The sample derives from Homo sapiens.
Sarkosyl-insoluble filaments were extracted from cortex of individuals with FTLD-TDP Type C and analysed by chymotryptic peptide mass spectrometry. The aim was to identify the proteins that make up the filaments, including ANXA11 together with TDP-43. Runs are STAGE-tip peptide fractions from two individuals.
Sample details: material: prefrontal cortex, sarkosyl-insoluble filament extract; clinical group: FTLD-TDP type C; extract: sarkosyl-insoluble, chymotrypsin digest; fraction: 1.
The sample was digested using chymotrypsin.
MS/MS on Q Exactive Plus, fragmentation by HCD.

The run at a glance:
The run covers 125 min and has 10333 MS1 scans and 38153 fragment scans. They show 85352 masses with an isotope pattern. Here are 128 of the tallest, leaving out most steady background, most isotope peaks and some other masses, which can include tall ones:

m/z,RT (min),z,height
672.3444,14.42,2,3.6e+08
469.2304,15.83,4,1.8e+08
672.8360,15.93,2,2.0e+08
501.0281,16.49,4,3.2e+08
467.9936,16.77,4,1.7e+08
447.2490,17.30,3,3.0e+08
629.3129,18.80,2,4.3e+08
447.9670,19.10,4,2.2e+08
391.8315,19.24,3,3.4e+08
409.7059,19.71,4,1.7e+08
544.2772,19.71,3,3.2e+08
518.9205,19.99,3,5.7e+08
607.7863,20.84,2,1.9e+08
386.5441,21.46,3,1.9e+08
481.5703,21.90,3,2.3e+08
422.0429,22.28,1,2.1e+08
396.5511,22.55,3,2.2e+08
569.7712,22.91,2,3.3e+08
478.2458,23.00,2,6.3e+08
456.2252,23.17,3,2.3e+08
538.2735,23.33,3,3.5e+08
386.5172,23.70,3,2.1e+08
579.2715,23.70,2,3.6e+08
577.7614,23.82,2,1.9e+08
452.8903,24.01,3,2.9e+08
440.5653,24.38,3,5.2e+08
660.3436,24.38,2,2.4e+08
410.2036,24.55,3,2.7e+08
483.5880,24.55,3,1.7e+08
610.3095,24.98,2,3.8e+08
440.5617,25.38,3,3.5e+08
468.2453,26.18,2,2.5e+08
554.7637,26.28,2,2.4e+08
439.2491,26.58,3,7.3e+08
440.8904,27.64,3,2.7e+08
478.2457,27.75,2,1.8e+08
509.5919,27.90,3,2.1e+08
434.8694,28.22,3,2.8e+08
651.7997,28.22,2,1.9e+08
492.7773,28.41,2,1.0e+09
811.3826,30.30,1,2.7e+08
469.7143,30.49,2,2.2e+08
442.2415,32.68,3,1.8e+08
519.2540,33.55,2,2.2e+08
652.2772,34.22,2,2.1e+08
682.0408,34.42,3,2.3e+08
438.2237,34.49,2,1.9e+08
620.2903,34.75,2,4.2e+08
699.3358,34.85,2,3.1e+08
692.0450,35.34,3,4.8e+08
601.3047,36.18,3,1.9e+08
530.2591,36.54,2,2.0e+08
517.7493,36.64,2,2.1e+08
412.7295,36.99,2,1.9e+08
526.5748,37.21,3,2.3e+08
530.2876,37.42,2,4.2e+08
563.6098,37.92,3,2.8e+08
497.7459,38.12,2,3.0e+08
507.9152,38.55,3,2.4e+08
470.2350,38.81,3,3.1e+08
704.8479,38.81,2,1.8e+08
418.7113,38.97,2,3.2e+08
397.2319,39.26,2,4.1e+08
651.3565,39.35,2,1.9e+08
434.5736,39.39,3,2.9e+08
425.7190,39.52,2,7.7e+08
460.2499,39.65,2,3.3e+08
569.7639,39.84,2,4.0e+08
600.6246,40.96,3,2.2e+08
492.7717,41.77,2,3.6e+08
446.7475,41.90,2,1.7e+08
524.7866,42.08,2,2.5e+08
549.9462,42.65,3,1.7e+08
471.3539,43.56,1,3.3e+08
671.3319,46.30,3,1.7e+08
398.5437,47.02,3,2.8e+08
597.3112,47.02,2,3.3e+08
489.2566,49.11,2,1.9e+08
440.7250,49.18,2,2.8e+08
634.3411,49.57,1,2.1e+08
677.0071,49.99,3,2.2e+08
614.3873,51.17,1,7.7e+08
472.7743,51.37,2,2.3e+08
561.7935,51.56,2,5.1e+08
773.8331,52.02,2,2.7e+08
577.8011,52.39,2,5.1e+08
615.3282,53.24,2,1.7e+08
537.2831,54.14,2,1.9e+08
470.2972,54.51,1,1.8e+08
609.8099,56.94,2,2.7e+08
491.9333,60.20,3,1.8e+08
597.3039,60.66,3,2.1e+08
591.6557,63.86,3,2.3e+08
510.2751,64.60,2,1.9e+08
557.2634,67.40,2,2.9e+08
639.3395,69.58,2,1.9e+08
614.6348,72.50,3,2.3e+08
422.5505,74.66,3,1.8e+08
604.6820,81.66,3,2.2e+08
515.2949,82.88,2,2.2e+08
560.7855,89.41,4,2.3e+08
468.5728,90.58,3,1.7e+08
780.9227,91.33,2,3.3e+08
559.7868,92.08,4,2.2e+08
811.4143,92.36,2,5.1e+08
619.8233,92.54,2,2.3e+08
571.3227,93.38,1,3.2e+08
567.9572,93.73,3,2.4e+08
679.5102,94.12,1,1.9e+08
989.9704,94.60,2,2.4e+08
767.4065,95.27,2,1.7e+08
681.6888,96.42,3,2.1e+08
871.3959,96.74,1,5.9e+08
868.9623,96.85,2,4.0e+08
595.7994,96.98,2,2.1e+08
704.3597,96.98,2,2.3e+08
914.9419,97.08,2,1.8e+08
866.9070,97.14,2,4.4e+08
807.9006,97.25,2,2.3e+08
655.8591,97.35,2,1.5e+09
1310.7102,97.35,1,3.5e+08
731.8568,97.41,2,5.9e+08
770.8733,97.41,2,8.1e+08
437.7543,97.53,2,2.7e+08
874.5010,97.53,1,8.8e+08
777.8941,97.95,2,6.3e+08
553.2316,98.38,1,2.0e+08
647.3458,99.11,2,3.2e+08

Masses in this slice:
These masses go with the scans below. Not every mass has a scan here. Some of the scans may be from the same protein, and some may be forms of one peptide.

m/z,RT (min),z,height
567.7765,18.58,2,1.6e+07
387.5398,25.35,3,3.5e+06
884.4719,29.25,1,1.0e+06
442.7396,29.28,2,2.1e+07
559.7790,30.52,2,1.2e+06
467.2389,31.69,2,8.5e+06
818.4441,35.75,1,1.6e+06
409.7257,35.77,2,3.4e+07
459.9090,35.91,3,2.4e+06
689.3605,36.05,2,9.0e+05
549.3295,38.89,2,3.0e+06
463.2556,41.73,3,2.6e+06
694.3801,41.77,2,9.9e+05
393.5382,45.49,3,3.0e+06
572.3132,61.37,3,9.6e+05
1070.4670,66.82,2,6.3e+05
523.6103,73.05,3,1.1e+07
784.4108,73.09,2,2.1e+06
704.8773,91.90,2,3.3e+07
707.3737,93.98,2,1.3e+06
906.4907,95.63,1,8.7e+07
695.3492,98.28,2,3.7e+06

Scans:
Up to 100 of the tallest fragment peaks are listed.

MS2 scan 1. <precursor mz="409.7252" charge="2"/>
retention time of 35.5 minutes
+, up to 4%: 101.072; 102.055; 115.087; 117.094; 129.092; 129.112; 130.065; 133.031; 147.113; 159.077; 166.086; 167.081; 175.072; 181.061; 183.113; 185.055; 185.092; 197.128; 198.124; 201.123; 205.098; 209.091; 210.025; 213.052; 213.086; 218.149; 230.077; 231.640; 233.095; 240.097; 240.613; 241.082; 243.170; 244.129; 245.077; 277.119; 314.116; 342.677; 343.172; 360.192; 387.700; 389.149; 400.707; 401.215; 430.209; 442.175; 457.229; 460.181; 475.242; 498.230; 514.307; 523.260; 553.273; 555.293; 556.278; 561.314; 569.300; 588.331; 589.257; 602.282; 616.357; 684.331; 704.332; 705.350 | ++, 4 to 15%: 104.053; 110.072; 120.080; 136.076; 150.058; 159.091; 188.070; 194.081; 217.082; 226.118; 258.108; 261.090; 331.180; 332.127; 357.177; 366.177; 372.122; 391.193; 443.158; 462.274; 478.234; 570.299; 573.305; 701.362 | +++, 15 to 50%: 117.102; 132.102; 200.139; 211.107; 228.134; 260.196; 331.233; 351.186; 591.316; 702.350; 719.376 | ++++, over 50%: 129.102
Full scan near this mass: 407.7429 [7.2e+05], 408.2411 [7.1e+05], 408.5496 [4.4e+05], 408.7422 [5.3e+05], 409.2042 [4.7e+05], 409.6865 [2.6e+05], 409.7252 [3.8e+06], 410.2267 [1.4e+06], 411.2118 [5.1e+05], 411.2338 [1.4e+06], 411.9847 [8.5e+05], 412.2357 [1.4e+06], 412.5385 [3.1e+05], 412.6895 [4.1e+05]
Best candidate: VQEMAKL, very high
Peak labels:
  132.102 y1
  260.196 y2
  331.233 y3
  462.274 y4
  231.640 y4²⁺
  591.316 y5
  719.376 y6
  360.192 y6²⁺
  228.134 b2
  357.177 b3
  243.170 y2-NH3
  573.305 y5-H2O
  701.362 y6-H2O
  702.350 y6-NH3
  351.186 y6-H2O²⁺
  211.107 b2-NH3
  200.139 a2
  401.215 precursor-NH3²⁺
  233.095 EM-CO internal
  240.097 QE-H2O internal
  258.108 QE internal
  261.090 EM internal
  314.116 EMA-H2O internal
  331.180 MAK internal
  332.127 EMA internal
  389.149 QEM internal
  101.072 imm(Q)
  102.055 imm(E)
  104.053 imm(M)

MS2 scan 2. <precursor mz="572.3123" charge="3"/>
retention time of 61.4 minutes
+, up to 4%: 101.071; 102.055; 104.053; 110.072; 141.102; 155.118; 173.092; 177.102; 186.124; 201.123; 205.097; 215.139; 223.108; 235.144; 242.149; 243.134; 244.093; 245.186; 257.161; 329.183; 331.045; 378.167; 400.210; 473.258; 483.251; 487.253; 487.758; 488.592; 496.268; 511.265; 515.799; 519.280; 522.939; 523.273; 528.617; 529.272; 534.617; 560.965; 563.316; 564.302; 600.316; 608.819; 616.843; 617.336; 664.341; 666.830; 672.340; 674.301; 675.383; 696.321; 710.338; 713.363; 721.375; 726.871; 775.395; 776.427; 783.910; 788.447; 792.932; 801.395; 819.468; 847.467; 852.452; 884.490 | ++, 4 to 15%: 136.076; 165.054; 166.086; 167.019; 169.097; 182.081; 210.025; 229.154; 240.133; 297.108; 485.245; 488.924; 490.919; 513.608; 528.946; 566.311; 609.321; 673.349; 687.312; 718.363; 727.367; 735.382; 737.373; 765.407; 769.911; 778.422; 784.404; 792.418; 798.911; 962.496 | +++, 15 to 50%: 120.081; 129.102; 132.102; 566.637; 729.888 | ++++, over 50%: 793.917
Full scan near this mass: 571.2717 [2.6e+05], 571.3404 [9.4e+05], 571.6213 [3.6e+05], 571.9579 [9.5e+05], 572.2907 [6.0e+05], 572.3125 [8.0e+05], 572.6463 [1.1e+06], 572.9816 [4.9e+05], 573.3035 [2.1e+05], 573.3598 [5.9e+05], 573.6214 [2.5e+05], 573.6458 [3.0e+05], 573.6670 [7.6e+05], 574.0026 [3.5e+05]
Best candidate: KGAPERILDRC[+57.0215]SSIL, moderate; alternatively KGAPERVLERC[+57.0215]SSIL, very low
The fragments do not clearly separate these candidates.
Peak labels (top candidate):
  132.102 y1
  245.186 y2
  735.382 y6
  616.843 y10²⁺
  729.888 y12²⁺
  765.407 y13²⁺
  793.917 y14²⁺
  186.124 b2
  257.161 b3
  483.251 b5
  792.418 b14²⁺
  721.375 y12-NH3²⁺
  169.097 b2-NH3
  240.133 b3-NH3
  120.081 b3-H2O²⁺
  726.871 b13-H2O²⁺
  727.367 b13-NH3²⁺
  783.910 b14-NH3²⁺
  566.311 precursor-H2O³⁺
  566.637 precursor-NH3³⁺
  201.123 SI internal
  102.055 imm(E)

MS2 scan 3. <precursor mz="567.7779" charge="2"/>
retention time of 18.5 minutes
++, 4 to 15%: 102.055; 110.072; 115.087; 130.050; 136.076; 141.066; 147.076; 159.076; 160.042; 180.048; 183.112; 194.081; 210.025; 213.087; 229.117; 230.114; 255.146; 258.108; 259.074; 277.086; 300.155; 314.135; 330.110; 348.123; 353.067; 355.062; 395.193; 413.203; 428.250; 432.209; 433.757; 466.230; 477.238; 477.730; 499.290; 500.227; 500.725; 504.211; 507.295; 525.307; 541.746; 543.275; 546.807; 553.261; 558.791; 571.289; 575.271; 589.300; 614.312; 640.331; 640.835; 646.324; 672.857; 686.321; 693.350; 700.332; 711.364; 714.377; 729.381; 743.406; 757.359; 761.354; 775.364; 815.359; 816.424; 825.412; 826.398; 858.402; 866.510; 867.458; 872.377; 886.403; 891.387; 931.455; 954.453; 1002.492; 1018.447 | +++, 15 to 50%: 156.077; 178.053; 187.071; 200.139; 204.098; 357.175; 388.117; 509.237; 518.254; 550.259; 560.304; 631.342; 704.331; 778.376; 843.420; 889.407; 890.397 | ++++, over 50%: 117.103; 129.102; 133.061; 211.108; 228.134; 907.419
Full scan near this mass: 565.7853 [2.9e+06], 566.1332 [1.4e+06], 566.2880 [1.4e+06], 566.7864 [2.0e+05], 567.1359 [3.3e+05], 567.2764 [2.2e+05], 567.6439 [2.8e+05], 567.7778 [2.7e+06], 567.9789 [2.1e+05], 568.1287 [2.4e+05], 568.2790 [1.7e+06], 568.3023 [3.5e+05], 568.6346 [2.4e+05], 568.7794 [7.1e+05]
Relative to scan 1, this peptide measures about 316.11 Da heavier. The peaks in common include scan 1's b2 and b3. Shifted by that mass: scan 1's y4 to 778.376 (y7 here), y5 to 907.419 (y8 here).
Best candidate: VQEM[+15.9949]AKLDAN, very high
Peak labels:
  133.061 y1
  204.098 y2
  432.209 y4
  560.304 y5
  631.342 y6
  778.376 y7
  907.419 y8
  228.134 b2
  357.175 b3
  504.211 b4
  816.424 b7
  931.455 b8
  466.230 b8²⁺
  1002.492 b9
  187.071 y2-NH3
  543.275 y5-NH3
  614.312 y6-NH3
  714.377 y7-CH4SO
  761.354 y7-NH3
  843.420 y8-CH4SO
  889.407 y8-H2O
  890.397 y8-NH3
  1018.447 y9-NH3
  509.237 y9-H2O²⁺
  211.108 b2-NH3
  686.321 b6-NH3
  867.458 b8-CH4SO
  200.139 a2
  229.117 LD internal
  230.114 QE-CO internal
  258.108 QE internal
  259.074 EM[+15.9949]-H2O internal
  277.086 EM[+15.9949] internal
  300.155 LDA internal
  330.110 EM[+15.9949]A-H2O internal
  348.123 EM[+15.9949]A internal
  428.250 AKLD internal
  102.055 imm(E)

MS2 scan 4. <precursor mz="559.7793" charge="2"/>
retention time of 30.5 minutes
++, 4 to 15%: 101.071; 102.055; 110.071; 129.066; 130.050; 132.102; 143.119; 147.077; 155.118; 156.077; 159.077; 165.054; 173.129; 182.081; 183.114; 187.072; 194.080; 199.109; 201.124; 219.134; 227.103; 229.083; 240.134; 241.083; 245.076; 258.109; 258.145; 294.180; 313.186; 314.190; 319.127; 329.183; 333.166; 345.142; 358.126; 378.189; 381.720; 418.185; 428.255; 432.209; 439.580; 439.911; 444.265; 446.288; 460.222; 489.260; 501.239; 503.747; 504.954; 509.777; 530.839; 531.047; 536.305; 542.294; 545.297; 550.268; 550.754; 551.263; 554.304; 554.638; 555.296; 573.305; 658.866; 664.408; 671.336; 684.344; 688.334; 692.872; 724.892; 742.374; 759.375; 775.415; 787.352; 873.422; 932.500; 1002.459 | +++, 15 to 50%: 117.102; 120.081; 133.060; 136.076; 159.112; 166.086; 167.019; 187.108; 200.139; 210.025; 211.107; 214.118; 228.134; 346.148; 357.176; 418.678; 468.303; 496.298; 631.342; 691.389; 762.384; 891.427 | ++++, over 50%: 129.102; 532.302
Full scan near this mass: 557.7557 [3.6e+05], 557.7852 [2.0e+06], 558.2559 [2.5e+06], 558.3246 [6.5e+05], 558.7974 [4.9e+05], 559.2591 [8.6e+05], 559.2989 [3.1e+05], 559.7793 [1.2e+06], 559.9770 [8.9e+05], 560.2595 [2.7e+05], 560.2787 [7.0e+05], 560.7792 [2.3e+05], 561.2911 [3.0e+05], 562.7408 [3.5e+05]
Compared with scan 3, this peptide measures about 16.00 Da lighter. Shared peaks include that scan's b2, b3, y1, y4 and y6. Shifted by that mass: scan 3's y7 to 762.384, y8 to 891.427.
Best candidate: VQEMAKLDAN, very high
Peak labels:
  133.060 y1
  319.127 y3
  432.209 y4
  631.342 y6
  762.384 y7
  891.427 y8
  228.134 b2
  357.176 b3
  187.072 y2-NH3
  542.294 y5-H2O
  873.422 y8-H2O
  1002.459 y9-NH3
  501.239 y9-H2O²⁺
  211.107 b2-NH3
  200.139 a2
  329.183 a3
  551.263 precursor-NH3²⁺
  444.265 MAKL internal
  460.222 EMAK internal
  101.071 imm(Q)
  102.055 imm(E)

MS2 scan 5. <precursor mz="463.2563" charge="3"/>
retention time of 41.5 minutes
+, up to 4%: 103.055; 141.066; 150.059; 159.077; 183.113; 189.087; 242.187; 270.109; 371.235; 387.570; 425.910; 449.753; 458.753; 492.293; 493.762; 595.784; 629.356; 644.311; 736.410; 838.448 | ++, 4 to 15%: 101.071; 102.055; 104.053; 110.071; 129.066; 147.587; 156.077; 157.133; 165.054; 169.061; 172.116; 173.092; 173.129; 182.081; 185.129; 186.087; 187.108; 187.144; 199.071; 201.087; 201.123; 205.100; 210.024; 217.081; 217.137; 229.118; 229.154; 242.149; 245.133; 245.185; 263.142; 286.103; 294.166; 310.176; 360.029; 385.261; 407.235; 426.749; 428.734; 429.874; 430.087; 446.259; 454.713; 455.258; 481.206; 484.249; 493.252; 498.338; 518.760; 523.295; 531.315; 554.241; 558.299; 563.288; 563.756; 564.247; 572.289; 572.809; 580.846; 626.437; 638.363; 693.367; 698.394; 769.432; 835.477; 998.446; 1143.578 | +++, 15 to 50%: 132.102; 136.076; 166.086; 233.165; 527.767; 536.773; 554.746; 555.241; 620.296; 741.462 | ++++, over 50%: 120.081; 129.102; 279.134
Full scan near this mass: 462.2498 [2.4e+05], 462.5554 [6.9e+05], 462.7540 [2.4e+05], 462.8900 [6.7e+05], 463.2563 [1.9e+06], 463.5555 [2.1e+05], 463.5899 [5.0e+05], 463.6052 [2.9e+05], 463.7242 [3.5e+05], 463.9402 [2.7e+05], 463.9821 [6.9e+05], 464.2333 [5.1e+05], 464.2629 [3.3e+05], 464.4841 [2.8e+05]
Best candidate: KRAVAGDASESALL, very high
Peak labels:
  132.102 y1
  245.185 y2
  698.394 b7
  769.432 b8
  428.734 b9²⁺
  493.252 b10²⁺
  536.773 b11²⁺
  1143.578 b12
  572.289 b12²⁺
  838.448 b9-H2O
  484.249 b10-H2O²⁺
  527.767 b11-H2O²⁺
  563.288 b12-H2O²⁺
  102.055 imm(E)

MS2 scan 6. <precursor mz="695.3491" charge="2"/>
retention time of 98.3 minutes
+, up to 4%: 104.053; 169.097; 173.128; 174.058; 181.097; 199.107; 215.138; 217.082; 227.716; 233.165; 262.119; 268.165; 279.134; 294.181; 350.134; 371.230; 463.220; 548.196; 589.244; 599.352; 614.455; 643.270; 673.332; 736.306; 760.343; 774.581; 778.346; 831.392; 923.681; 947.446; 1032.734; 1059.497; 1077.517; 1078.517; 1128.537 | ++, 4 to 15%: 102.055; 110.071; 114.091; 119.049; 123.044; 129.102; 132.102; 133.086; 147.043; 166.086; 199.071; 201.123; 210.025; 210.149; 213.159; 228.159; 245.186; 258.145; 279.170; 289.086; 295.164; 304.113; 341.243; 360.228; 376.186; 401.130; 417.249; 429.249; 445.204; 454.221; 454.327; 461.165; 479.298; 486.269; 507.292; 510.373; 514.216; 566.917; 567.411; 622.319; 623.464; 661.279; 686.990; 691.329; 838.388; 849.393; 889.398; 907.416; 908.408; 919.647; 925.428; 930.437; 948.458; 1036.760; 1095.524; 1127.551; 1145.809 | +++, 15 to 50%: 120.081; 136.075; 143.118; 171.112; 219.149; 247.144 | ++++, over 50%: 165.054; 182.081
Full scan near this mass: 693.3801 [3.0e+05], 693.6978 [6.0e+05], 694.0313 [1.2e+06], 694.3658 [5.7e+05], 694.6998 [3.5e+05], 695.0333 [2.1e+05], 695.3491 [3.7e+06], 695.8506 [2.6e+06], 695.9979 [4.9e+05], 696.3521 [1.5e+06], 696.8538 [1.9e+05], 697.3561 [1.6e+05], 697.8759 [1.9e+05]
Best candidate: FVLFDSESIGIY, very high
Peak labels:
  182.081 y1
  295.164 y2
  247.144 b2
  360.228 b3
  507.292 b4
  622.319 b5
  838.388 b7
  925.428 b8
  1095.524 b10
  907.416 b8-H2O
  1077.517 b10-H2O
  219.149 a2
  479.298 a4
  143.118 IG-CO internal
  171.112 IG internal
  173.128 SI-CO internal
  199.071 SE-H2O internal
  201.123 SI internal
  213.159 VL internal
  217.082 SE internal
  258.145 SIG internal
  304.113 SES internal
  350.134 FDS internal
  371.230 SIGI internal
  376.186 LFD internal
  463.220 LFDS internal
  102.055 imm(E)
  120.081 imm(F)
  136.075 imm(Y)
  1078.517 b10-H2O+i

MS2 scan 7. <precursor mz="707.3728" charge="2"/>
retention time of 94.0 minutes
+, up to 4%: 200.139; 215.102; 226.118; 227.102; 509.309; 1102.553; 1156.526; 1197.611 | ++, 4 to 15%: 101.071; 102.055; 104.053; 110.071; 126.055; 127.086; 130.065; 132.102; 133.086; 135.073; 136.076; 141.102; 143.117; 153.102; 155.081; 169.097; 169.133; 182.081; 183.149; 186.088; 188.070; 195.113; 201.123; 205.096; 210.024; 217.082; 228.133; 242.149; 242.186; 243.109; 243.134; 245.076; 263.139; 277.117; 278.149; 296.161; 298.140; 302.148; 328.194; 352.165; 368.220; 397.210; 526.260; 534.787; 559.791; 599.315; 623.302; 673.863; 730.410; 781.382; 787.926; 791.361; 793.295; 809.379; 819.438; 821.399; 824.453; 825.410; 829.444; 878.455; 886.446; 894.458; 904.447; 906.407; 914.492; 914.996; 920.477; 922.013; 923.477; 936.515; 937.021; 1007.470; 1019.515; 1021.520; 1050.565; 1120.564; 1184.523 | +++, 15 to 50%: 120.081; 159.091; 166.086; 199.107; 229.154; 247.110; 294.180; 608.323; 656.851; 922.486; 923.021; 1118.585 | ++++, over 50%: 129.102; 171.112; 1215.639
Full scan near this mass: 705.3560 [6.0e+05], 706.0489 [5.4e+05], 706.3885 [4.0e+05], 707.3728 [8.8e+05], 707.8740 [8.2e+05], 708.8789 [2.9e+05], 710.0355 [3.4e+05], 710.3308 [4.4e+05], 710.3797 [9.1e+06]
Best candidate: TPPPTTPEWIKF, very high
Peak labels:
  166.086 y1
  294.180 y2
  819.438 y6
  920.477 y7
  1118.585 y9
  559.791 y9²⁺
  1215.639 y10
  608.323 y10²⁺
  656.851 y11²⁺
  199.107 b2
  296.161 b3
  821.399 b8
  1120.564 b10
  599.315 y10-H2O²⁺
  278.149 b3-H2O
  1102.553 b10-H2O
  171.112 a2
  195.113 PP internal
  227.102 PE internal
  242.186 IK internal
  397.210 PPTT internal
  623.302 PPTTPE internal
  102.055 imm(E)
  120.081 imm(F)
  159.091 imm(W)

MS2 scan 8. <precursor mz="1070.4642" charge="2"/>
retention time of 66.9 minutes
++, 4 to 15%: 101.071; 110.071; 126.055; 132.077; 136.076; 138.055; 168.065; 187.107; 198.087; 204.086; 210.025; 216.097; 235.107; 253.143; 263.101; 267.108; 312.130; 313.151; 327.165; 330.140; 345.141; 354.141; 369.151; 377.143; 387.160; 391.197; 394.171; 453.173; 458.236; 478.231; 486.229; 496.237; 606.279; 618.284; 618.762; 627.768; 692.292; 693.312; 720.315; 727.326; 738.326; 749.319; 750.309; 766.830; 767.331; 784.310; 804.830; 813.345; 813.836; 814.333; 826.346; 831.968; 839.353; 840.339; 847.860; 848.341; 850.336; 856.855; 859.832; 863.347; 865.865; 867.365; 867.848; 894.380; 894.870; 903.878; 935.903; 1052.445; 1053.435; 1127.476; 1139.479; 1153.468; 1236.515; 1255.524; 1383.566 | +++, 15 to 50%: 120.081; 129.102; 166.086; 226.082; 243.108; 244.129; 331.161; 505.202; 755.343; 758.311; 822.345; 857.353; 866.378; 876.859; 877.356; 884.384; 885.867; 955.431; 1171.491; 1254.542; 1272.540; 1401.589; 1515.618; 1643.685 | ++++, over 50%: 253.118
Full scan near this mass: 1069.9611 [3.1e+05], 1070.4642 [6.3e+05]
Best candidate: FDNQIHEADTTENQSGVSF selected as M+1, very high
Peak labels:
  166.086 y1
  253.118 y2
  496.237 y5
  1255.524 y12
  263.101 b2
  377.143 b3
  505.202 b4
  618.284 b5
  755.343 b6
  884.384 b7
  955.431 b8
  1171.491 b10
  1272.540 b11
  1401.589 b12
  1515.618 b13
  758.311 b13²⁺
  1643.685 b14
  822.345 b14²⁺
  865.865 b15²⁺
  894.380 b16²⁺
  391.197 y4-H2O
  478.231 y5-H2O
  606.279 y6-H2O
  738.326 b6-NH3
  866.378 b7-H2O
  867.365 b7-NH3
  1052.445 b9-H2O
  1053.435 b9-NH3
  1153.468 b10-H2O
  1254.542 b11-H2O
  627.768 b11-H2O²⁺
  1383.566 b12-H2O
  692.292 b12-H2O²⁺
  749.319 b13-H2O²⁺
  813.345 b14-H2O²⁺
  813.836 b14-NH3²⁺
  856.855 b15-H2O²⁺
  857.353 b15-NH3²⁺
  885.867 b16-NH3²⁺
  235.107 a2
  187.107 VS internal
  198.087 QS-H2O internal
  216.097 QS internal
  243.108 NQ internal
  244.129 SGV internal
  267.108 HE internal
  312.130 NQS-H2O internal
  330.140 NQS internal
  331.161 SGVS internal
  345.141 TEN internal
  387.160 NQSG internal
  453.173 HEAD internal
  101.071 imm(Q)
  110.071 imm(H)
  120.081 imm(F)
  814.333 b14-NH3²⁺+i

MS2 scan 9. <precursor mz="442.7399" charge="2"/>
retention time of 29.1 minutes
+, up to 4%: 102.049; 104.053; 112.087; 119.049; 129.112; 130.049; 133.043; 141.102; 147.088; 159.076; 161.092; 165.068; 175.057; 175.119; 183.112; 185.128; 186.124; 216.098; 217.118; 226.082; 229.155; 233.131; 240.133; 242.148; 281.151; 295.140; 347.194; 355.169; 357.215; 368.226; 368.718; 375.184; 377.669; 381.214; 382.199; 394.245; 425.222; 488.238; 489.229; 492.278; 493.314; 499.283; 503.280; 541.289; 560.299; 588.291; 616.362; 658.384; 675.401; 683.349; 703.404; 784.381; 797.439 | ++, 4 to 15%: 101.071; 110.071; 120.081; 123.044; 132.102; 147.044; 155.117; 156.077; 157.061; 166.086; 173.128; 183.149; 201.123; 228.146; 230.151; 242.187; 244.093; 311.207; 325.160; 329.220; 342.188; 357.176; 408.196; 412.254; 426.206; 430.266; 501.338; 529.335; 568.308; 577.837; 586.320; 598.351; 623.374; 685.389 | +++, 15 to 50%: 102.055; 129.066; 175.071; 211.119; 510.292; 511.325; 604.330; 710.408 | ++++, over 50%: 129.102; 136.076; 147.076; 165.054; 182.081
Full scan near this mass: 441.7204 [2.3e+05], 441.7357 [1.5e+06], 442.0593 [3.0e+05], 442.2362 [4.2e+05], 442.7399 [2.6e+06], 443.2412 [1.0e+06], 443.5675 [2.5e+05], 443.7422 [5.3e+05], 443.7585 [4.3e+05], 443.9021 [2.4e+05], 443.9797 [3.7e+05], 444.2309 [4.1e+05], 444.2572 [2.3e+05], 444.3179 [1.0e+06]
Best candidate: SSSIKTVY, very high
Peak labels:
  182.081 y1
  281.151 y2
  382.199 y3
  510.292 y4
  623.374 y5
  710.408 y6
  797.439 y7
  175.071 b2
  375.184 b4
  503.280 b5
  604.330 b6
  703.404 b7
  492.278 y4-H2O
  347.194 y6-NH3²⁺
  157.061 b2-H2O
  244.093 b3-H2O
  357.176 b4-H2O
  586.320 b6-H2O
  685.389 b7-H2O
  147.076 a2
  675.401 a7
  173.128 SI-CO internal
  183.112 SI-H2O internal
  201.123 SI internal
  230.151 KT internal
  242.187 IK internal
  311.207 SIK-H2O internal
  329.220 SIK internal
  430.266 SIKT internal
  136.076 imm(Y)

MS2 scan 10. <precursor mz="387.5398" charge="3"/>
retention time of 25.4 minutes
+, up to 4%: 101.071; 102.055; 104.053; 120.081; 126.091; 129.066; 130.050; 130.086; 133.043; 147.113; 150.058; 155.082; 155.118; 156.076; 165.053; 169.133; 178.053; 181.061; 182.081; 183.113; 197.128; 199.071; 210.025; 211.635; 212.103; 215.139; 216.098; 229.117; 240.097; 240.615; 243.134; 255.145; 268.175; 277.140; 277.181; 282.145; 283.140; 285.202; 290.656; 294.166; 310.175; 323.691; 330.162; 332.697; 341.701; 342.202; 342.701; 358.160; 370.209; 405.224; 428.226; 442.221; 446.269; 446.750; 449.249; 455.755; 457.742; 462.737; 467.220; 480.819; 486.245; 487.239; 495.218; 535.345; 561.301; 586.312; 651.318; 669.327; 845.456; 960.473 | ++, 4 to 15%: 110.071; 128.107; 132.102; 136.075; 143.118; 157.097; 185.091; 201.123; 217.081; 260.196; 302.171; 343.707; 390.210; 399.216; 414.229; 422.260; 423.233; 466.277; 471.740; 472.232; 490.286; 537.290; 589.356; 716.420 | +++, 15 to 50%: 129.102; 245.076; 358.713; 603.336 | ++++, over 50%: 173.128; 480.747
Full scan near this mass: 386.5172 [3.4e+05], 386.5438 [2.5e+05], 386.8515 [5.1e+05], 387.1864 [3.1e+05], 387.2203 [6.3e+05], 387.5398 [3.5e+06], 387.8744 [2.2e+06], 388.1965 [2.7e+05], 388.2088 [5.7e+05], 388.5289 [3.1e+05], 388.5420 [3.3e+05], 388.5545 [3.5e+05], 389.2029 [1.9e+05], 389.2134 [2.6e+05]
Best candidate: SLDELHRKY, very high
Peak labels:
  182.081 y1
  310.175 y2
  466.277 y3
  603.336 y4
  302.171 y4²⁺
  716.420 y5
  358.713 y5²⁺
  845.456 y6
  423.233 y6²⁺
  480.747 y7²⁺
  537.290 y8²⁺
  201.123 b2
  449.249 y3-NH3
  586.312 y4-NH3
  414.229 y6-H2O²⁺
  471.740 y7-H2O²⁺
  472.232 y7-NH3²⁺
  183.113 b2-H2O
  173.128 a2
  215.139 EL-CO internal
  217.081 DE-CO internal
  229.117 LD internal
  243.134 EL internal
  245.076 DE internal
  285.202 RK internal
  294.166 HR internal
  358.160 LDE internal
  422.260 HRK internal
  495.218 DELH internal
  535.345 LHRK internal
  102.055 imm(E)
  110.071 imm(H)
  136.075 imm(Y)

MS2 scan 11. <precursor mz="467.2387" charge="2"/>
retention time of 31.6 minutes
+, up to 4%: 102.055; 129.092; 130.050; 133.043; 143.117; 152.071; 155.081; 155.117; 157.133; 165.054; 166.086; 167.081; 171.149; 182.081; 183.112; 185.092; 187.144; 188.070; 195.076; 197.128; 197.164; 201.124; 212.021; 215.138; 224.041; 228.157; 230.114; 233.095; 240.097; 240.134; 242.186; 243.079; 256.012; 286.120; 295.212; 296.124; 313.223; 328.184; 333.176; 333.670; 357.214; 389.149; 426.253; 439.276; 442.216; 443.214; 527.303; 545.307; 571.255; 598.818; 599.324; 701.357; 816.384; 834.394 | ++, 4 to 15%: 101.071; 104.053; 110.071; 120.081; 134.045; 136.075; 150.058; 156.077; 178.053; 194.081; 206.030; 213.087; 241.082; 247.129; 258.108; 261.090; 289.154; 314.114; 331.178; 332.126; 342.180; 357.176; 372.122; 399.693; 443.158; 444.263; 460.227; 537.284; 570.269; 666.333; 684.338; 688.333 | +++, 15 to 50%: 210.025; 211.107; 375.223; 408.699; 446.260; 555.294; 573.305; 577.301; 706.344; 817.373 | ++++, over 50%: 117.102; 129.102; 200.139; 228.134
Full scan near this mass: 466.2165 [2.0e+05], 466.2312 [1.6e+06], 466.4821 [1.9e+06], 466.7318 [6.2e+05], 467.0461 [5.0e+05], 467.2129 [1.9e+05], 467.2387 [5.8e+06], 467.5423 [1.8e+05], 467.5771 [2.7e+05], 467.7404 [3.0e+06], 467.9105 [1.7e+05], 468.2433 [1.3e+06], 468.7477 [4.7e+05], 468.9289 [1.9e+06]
Relative to scan 1, the neutral mass is about 115.03 Da heavier. Shared peaks include that scan's b2 and b3. Shifted by that mass, divided by the ion's charge: scan 1's y1 to 247.129 (y2 here), y2 to 375.223 (y3 here), y3 to 446.260 (y4 here), y4 to 577.301 (y5 here), y4²⁺ to 289.154 (y5²⁺ here).
Best candidate: VQEMAKLD, very high
Peak labels:
  134.045 y1
  247.129 y2
  375.223 y3
  446.260 y4
  577.301 y5
  289.154 y5²⁺
  706.344 y6
  834.394 y7
  228.134 b2
  357.176 b3
  357.214 y3-H2O
  688.333 y6-H2O
  816.384 y7-H2O
  817.373 y7-NH3
  408.699 y7-H2O²⁺
  211.107 b2-NH3
  200.139 a2
  230.114 QE-CO internal
  233.095 EM-CO internal
  240.097 QE-H2O internal
  242.186 KL internal
  243.079 EM-H2O internal
  258.108 QE internal
  261.090 EM internal
  313.223 AKL internal
  314.114 EMA-H2O internal
  331.178 MAK internal
  332.126 EMA internal
  389.149 QEM internal
  444.263 MAKL internal
  101.071 imm(Q)
  102.055 imm(E)
  104.053 imm(M)

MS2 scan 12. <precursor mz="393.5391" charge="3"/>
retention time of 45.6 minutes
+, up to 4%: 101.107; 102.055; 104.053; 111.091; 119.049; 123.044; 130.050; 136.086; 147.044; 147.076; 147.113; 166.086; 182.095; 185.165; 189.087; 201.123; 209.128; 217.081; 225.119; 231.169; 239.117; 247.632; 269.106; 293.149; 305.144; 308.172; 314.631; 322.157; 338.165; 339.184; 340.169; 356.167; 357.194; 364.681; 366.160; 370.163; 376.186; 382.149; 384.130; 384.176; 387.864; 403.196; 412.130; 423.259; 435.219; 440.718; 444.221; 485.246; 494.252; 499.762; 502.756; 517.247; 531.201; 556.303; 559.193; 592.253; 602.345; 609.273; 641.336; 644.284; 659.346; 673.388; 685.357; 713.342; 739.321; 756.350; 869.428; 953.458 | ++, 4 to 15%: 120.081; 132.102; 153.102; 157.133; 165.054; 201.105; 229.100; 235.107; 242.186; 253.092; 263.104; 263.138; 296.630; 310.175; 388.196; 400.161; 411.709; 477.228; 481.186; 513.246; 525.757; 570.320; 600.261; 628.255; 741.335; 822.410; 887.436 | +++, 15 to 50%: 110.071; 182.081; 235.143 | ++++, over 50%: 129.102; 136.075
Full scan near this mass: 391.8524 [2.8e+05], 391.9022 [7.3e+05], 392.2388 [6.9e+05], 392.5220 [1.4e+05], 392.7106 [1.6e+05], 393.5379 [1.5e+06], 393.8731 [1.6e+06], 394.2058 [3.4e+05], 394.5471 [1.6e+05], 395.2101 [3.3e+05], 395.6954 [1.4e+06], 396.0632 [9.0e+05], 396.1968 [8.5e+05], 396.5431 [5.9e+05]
Best candidate: KPMHDFLKY, very high
Peak labels:
  182.081 y1
  310.175 y2
  423.259 y3
  570.320 y4
  685.357 y5
  822.410 y6
  411.709 y6²⁺
  953.458 y7
  477.228 y7²⁺
  525.757 y8²⁺
  357.194 b3
  494.252 b4
  247.632 b4²⁺
  609.273 b5
  305.144 b5²⁺
  756.350 b6
  869.428 b7
  435.219 b7²⁺
  293.149 y2-NH3
  147.076 y2-NH3²⁺
  403.196 y6-NH3²⁺
  517.247 y8-NH3²⁺
  209.128 b2-NH3
  339.184 b3-H2O
  340.169 b3-NH3
  239.117 b4-NH3²⁺
  592.253 b5-NH3
  296.630 b5-NH3²⁺
  739.321 b6-NH3
  370.163 b6-NH3²⁺
  101.107 a1
  387.864 precursor-NH3³⁺
  366.160 PMH internal
  376.186 DFL internal
  384.130 MHD internal
  400.161 HDF internal
  481.186 PMHD internal
  513.246 HDFL internal
  531.201 MHDF internal
  628.255 PMHDF internal
  741.335 PMHDFL internal
  104.053 imm(M)
  110.071 imm(H)
  120.081 imm(F)
  136.075 imm(Y)
  388.196 precursor-NH3³⁺+i

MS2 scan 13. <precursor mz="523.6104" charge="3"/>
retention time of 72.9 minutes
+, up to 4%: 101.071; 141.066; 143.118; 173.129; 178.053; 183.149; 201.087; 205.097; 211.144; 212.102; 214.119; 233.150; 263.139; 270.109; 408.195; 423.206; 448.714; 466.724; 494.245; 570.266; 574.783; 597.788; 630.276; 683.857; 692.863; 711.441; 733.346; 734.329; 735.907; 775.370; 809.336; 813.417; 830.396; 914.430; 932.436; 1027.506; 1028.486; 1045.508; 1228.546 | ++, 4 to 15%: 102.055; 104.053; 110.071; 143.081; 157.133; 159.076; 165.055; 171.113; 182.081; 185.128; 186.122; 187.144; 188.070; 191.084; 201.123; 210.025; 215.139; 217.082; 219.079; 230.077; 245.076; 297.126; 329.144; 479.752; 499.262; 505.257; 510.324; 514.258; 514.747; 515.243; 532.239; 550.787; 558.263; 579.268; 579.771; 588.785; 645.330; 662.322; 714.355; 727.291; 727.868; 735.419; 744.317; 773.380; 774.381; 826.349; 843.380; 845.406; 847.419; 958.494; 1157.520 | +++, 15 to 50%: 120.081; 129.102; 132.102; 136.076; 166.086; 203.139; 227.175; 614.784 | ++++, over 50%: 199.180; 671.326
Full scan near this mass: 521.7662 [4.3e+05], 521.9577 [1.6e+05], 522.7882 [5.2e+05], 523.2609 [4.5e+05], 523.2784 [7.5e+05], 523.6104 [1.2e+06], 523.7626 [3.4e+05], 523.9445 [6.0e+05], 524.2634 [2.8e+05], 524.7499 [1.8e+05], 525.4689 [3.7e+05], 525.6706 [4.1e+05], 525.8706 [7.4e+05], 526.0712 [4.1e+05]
Best candidate: LLLAESRSEGKSMF selected as M+1, very high
Peak labels:
  166.086 y1
  297.126 y2
  1028.486 y9
  514.747 y9²⁺
  1157.520 y10
  579.268 y10²⁺
  614.784 y11²⁺
  671.326 y12²⁺
  727.868 y13²⁺
  227.175 b2
  494.245 y4-H2O
  662.322 y12-H2O²⁺
  692.863 b13-H2O²⁺
  199.180 a2
  157.133 LA-CO internal
  185.128 LA internal
  186.122 GK internal
  191.084 SM-CO internal
  201.087 AE internal
  217.082 ES internal
  219.079 SM internal
  102.055 imm(E)
  104.053 imm(M)
  120.081 imm(F)
  579.771 y10²⁺+i

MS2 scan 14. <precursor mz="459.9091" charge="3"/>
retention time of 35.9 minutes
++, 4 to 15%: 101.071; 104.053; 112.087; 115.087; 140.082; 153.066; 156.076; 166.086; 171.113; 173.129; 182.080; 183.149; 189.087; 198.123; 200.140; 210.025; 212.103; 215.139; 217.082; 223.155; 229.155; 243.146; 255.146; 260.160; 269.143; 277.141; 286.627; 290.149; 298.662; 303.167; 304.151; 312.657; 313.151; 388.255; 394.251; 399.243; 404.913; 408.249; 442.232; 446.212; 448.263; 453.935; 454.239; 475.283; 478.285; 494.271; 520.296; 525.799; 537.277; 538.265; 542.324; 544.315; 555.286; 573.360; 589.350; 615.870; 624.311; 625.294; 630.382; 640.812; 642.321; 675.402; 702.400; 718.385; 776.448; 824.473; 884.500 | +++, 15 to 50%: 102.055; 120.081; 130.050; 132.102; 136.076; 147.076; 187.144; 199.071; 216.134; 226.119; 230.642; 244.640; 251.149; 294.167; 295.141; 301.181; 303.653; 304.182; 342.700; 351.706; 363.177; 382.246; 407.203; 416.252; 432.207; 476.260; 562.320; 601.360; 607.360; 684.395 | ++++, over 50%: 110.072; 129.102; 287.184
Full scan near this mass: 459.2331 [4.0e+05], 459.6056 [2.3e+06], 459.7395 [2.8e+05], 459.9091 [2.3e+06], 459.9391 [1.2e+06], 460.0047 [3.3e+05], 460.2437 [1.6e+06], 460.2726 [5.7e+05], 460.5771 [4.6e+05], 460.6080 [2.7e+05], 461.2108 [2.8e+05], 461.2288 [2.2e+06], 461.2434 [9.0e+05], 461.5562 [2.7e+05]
Best candidate: KNPNTSEPQHLL, very high
Peak labels:
  132.102 y1
  382.246 y3
  607.360 y5
  304.182 y5²⁺
  243.146 b2
  454.239 b4
  555.286 b5
  642.321 b6
  718.385 y6-H2O
  226.119 b2-NH3
  537.277 b5-H2O
  538.265 b5-NH3
  269.143 b5-H2O²⁺
  624.311 b6-H2O
  625.294 b6-NH3
  312.657 b6-H2O²⁺
  313.151 b6-NH3²⁺
  363.177 PQH internal
  476.260 PQHL internal
  101.071 imm(Q)
  102.055 imm(E)
  110.072 imm(H)

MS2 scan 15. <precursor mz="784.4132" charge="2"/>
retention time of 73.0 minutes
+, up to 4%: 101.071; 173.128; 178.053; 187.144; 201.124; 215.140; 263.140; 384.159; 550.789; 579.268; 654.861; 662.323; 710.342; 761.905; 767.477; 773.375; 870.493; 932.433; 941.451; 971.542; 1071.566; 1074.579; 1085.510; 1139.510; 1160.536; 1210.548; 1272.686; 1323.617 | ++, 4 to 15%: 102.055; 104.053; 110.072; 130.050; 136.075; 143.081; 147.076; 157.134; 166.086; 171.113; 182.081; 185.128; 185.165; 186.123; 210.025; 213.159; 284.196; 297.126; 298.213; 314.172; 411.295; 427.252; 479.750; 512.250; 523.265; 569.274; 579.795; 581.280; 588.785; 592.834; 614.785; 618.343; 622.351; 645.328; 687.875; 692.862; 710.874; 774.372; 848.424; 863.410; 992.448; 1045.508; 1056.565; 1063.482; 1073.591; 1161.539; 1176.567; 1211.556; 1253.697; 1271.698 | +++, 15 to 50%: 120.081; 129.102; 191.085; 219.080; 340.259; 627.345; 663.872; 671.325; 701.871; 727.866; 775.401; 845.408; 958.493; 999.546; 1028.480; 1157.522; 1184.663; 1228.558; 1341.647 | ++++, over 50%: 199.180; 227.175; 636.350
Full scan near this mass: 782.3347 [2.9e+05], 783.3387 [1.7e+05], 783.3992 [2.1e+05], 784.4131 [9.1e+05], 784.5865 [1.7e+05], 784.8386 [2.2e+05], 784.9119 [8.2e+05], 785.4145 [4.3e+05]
Best candidate: LLLAESRSEGKSMF, very high
Peak labels:
  166.086 y1
  297.126 y2
  384.159 y3
  512.250 y4
  569.274 y5
  941.451 y8
  1028.480 y9
  1157.522 y10
  579.268 y10²⁺
  1228.558 y11
  614.785 y11²⁺
  1341.647 y12
  671.325 y12²⁺
  727.866 y13²⁺
  227.175 b2
  340.259 b3
  411.295 b4
  999.546 b9
  1056.565 b10
  1184.663 b11
  592.834 b11²⁺
  1271.698 b12
  636.350 b12²⁺
  701.871 b13²⁺
  1139.510 y10-H2O
  1210.548 y11-H2O
  662.323 y12-H2O²⁺
  627.345 b12-H2O²⁺
  692.862 b13-H2O²⁺
  199.180 a2
  775.401 precursor-H2O²⁺
  157.134 LA-CO internal
  185.128 LA internal
  186.123 GK internal
  191.085 SM-CO internal
  219.080 SM internal
  298.213 LLA internal
  314.172 LAE internal
  427.252 LLAE internal
  102.055 imm(E)
  104.053 imm(M)
  120.081 imm(F)
  1211.556 y11-H2O+i

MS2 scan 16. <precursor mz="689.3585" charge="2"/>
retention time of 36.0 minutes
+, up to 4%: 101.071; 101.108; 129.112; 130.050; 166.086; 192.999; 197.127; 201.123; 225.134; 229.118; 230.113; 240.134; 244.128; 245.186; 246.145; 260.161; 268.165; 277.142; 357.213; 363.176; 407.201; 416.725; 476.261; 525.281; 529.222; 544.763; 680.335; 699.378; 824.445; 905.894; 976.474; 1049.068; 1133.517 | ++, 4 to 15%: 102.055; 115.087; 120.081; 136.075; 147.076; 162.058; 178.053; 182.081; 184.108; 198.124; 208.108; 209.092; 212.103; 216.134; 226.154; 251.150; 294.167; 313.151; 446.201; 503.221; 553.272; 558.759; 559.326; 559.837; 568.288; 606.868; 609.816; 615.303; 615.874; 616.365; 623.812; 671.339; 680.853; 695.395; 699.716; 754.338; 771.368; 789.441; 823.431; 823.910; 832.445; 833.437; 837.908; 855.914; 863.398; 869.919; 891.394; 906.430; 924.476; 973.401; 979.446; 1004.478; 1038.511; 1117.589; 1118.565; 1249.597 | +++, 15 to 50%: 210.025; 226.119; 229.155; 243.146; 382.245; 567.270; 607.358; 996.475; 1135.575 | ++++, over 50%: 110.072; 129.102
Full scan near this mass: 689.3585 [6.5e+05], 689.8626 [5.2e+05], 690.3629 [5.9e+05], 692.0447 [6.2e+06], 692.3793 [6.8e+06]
The same neutral mass as scan 14, in a different charge state and at about the same time. The peaks in common include scan 14's b2, y3 and y5.
Best candidate: KNPNTSEPQHLL, very high
Peak labels:
  245.186 y2
  382.245 y3
  607.358 y5
  823.431 y7
  924.476 y8
  1038.511 y9
  1135.575 y10
  568.288 y10²⁺
  243.146 b2
  771.368 b7
  996.475 b9
  1133.517 b10
  567.270 b10²⁺
  623.812 b11²⁺
  225.134 b2-H2O
  226.119 b2-NH3
  313.151 b6-NH3²⁺
  754.338 b7-NH3
  979.446 b9-NH3
  558.759 b10-NH3²⁺
  615.303 b11-NH3²⁺
  101.108 a1
  680.853 precursor-NH3²⁺
  363.176 PQH internal
  476.261 PQHL internal
  529.222 PNTSE internal
  101.071 imm(Q)
  102.055 imm(E)
  110.072 imm(H)

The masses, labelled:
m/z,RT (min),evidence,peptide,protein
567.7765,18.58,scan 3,VQEM[+15.9949]AKLDAN,MACROH2A1
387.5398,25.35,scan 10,SLDELHRKY,ATP1A1
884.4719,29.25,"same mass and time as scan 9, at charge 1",SSSIKTVY,MACROH2A1
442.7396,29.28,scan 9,SSSIKTVY,MACROH2A1
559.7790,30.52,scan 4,VQEMAKLDAN,MACROH2A1
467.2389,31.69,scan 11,VQEMAKLD,MACROH2A1 (or a close relative)
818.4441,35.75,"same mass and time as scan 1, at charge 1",VQEMAKL,MACROH2A1 (or a close relative)
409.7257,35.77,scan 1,VQEMAKL,MACROH2A1 (or a close relative)
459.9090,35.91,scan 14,KNPNTSEPQHLL,ATP1A1
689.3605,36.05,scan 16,KNPNTSEPQHLL,ATP1A1
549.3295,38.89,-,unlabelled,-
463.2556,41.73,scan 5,KRAVAGDASESALL,ATP1A1
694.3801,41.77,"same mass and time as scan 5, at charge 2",KRAVAGDASESALL,ATP1A1
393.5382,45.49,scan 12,KPMHDFLKY,SURF4
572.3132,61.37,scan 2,KGAPERILDRC[+57.0215]SSIL (uncertain),"ATP1A1, if the peptide is right"
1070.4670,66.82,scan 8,FDNQIHEADTTENQSGVSF selected as M+1,ATP1A1
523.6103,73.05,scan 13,LLLAESRSEGKSMF selected as M+1,SURF4
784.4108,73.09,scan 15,LLLAESRSEGKSMF,SURF4
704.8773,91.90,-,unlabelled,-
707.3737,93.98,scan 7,TPPPTTPEWIKF,ATP1A1
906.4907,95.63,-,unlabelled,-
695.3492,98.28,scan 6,FVLFDSESIGIY,MACROH2A1

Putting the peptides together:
- Scans 1, 3, 4, 6, 9 and 11: 5 peptides of Core histone macro-H2A.1 (MACROH2A1, O75367). These scans cover residues 340-369 of its 369 residues. 2 of the peptides could also come from a close relative.
- Scans 5, 7, 8, 10, 14 and 16: 5 peptides of Sodium/potassium-transporting ATPase subunit alpha-1 (ATP1A1, P05023). These scans cover residues 47-55, 81-92, 393-411, 444-457 and 494-505 of its 1023 residues. Scan 2 may belong here too.
- Scans 12, 13 and 15: 2 peptides of Surfeit locus protein 4 (SURF4, O15260). These scans cover residues 129-142 and 229-237 of its 269 residues.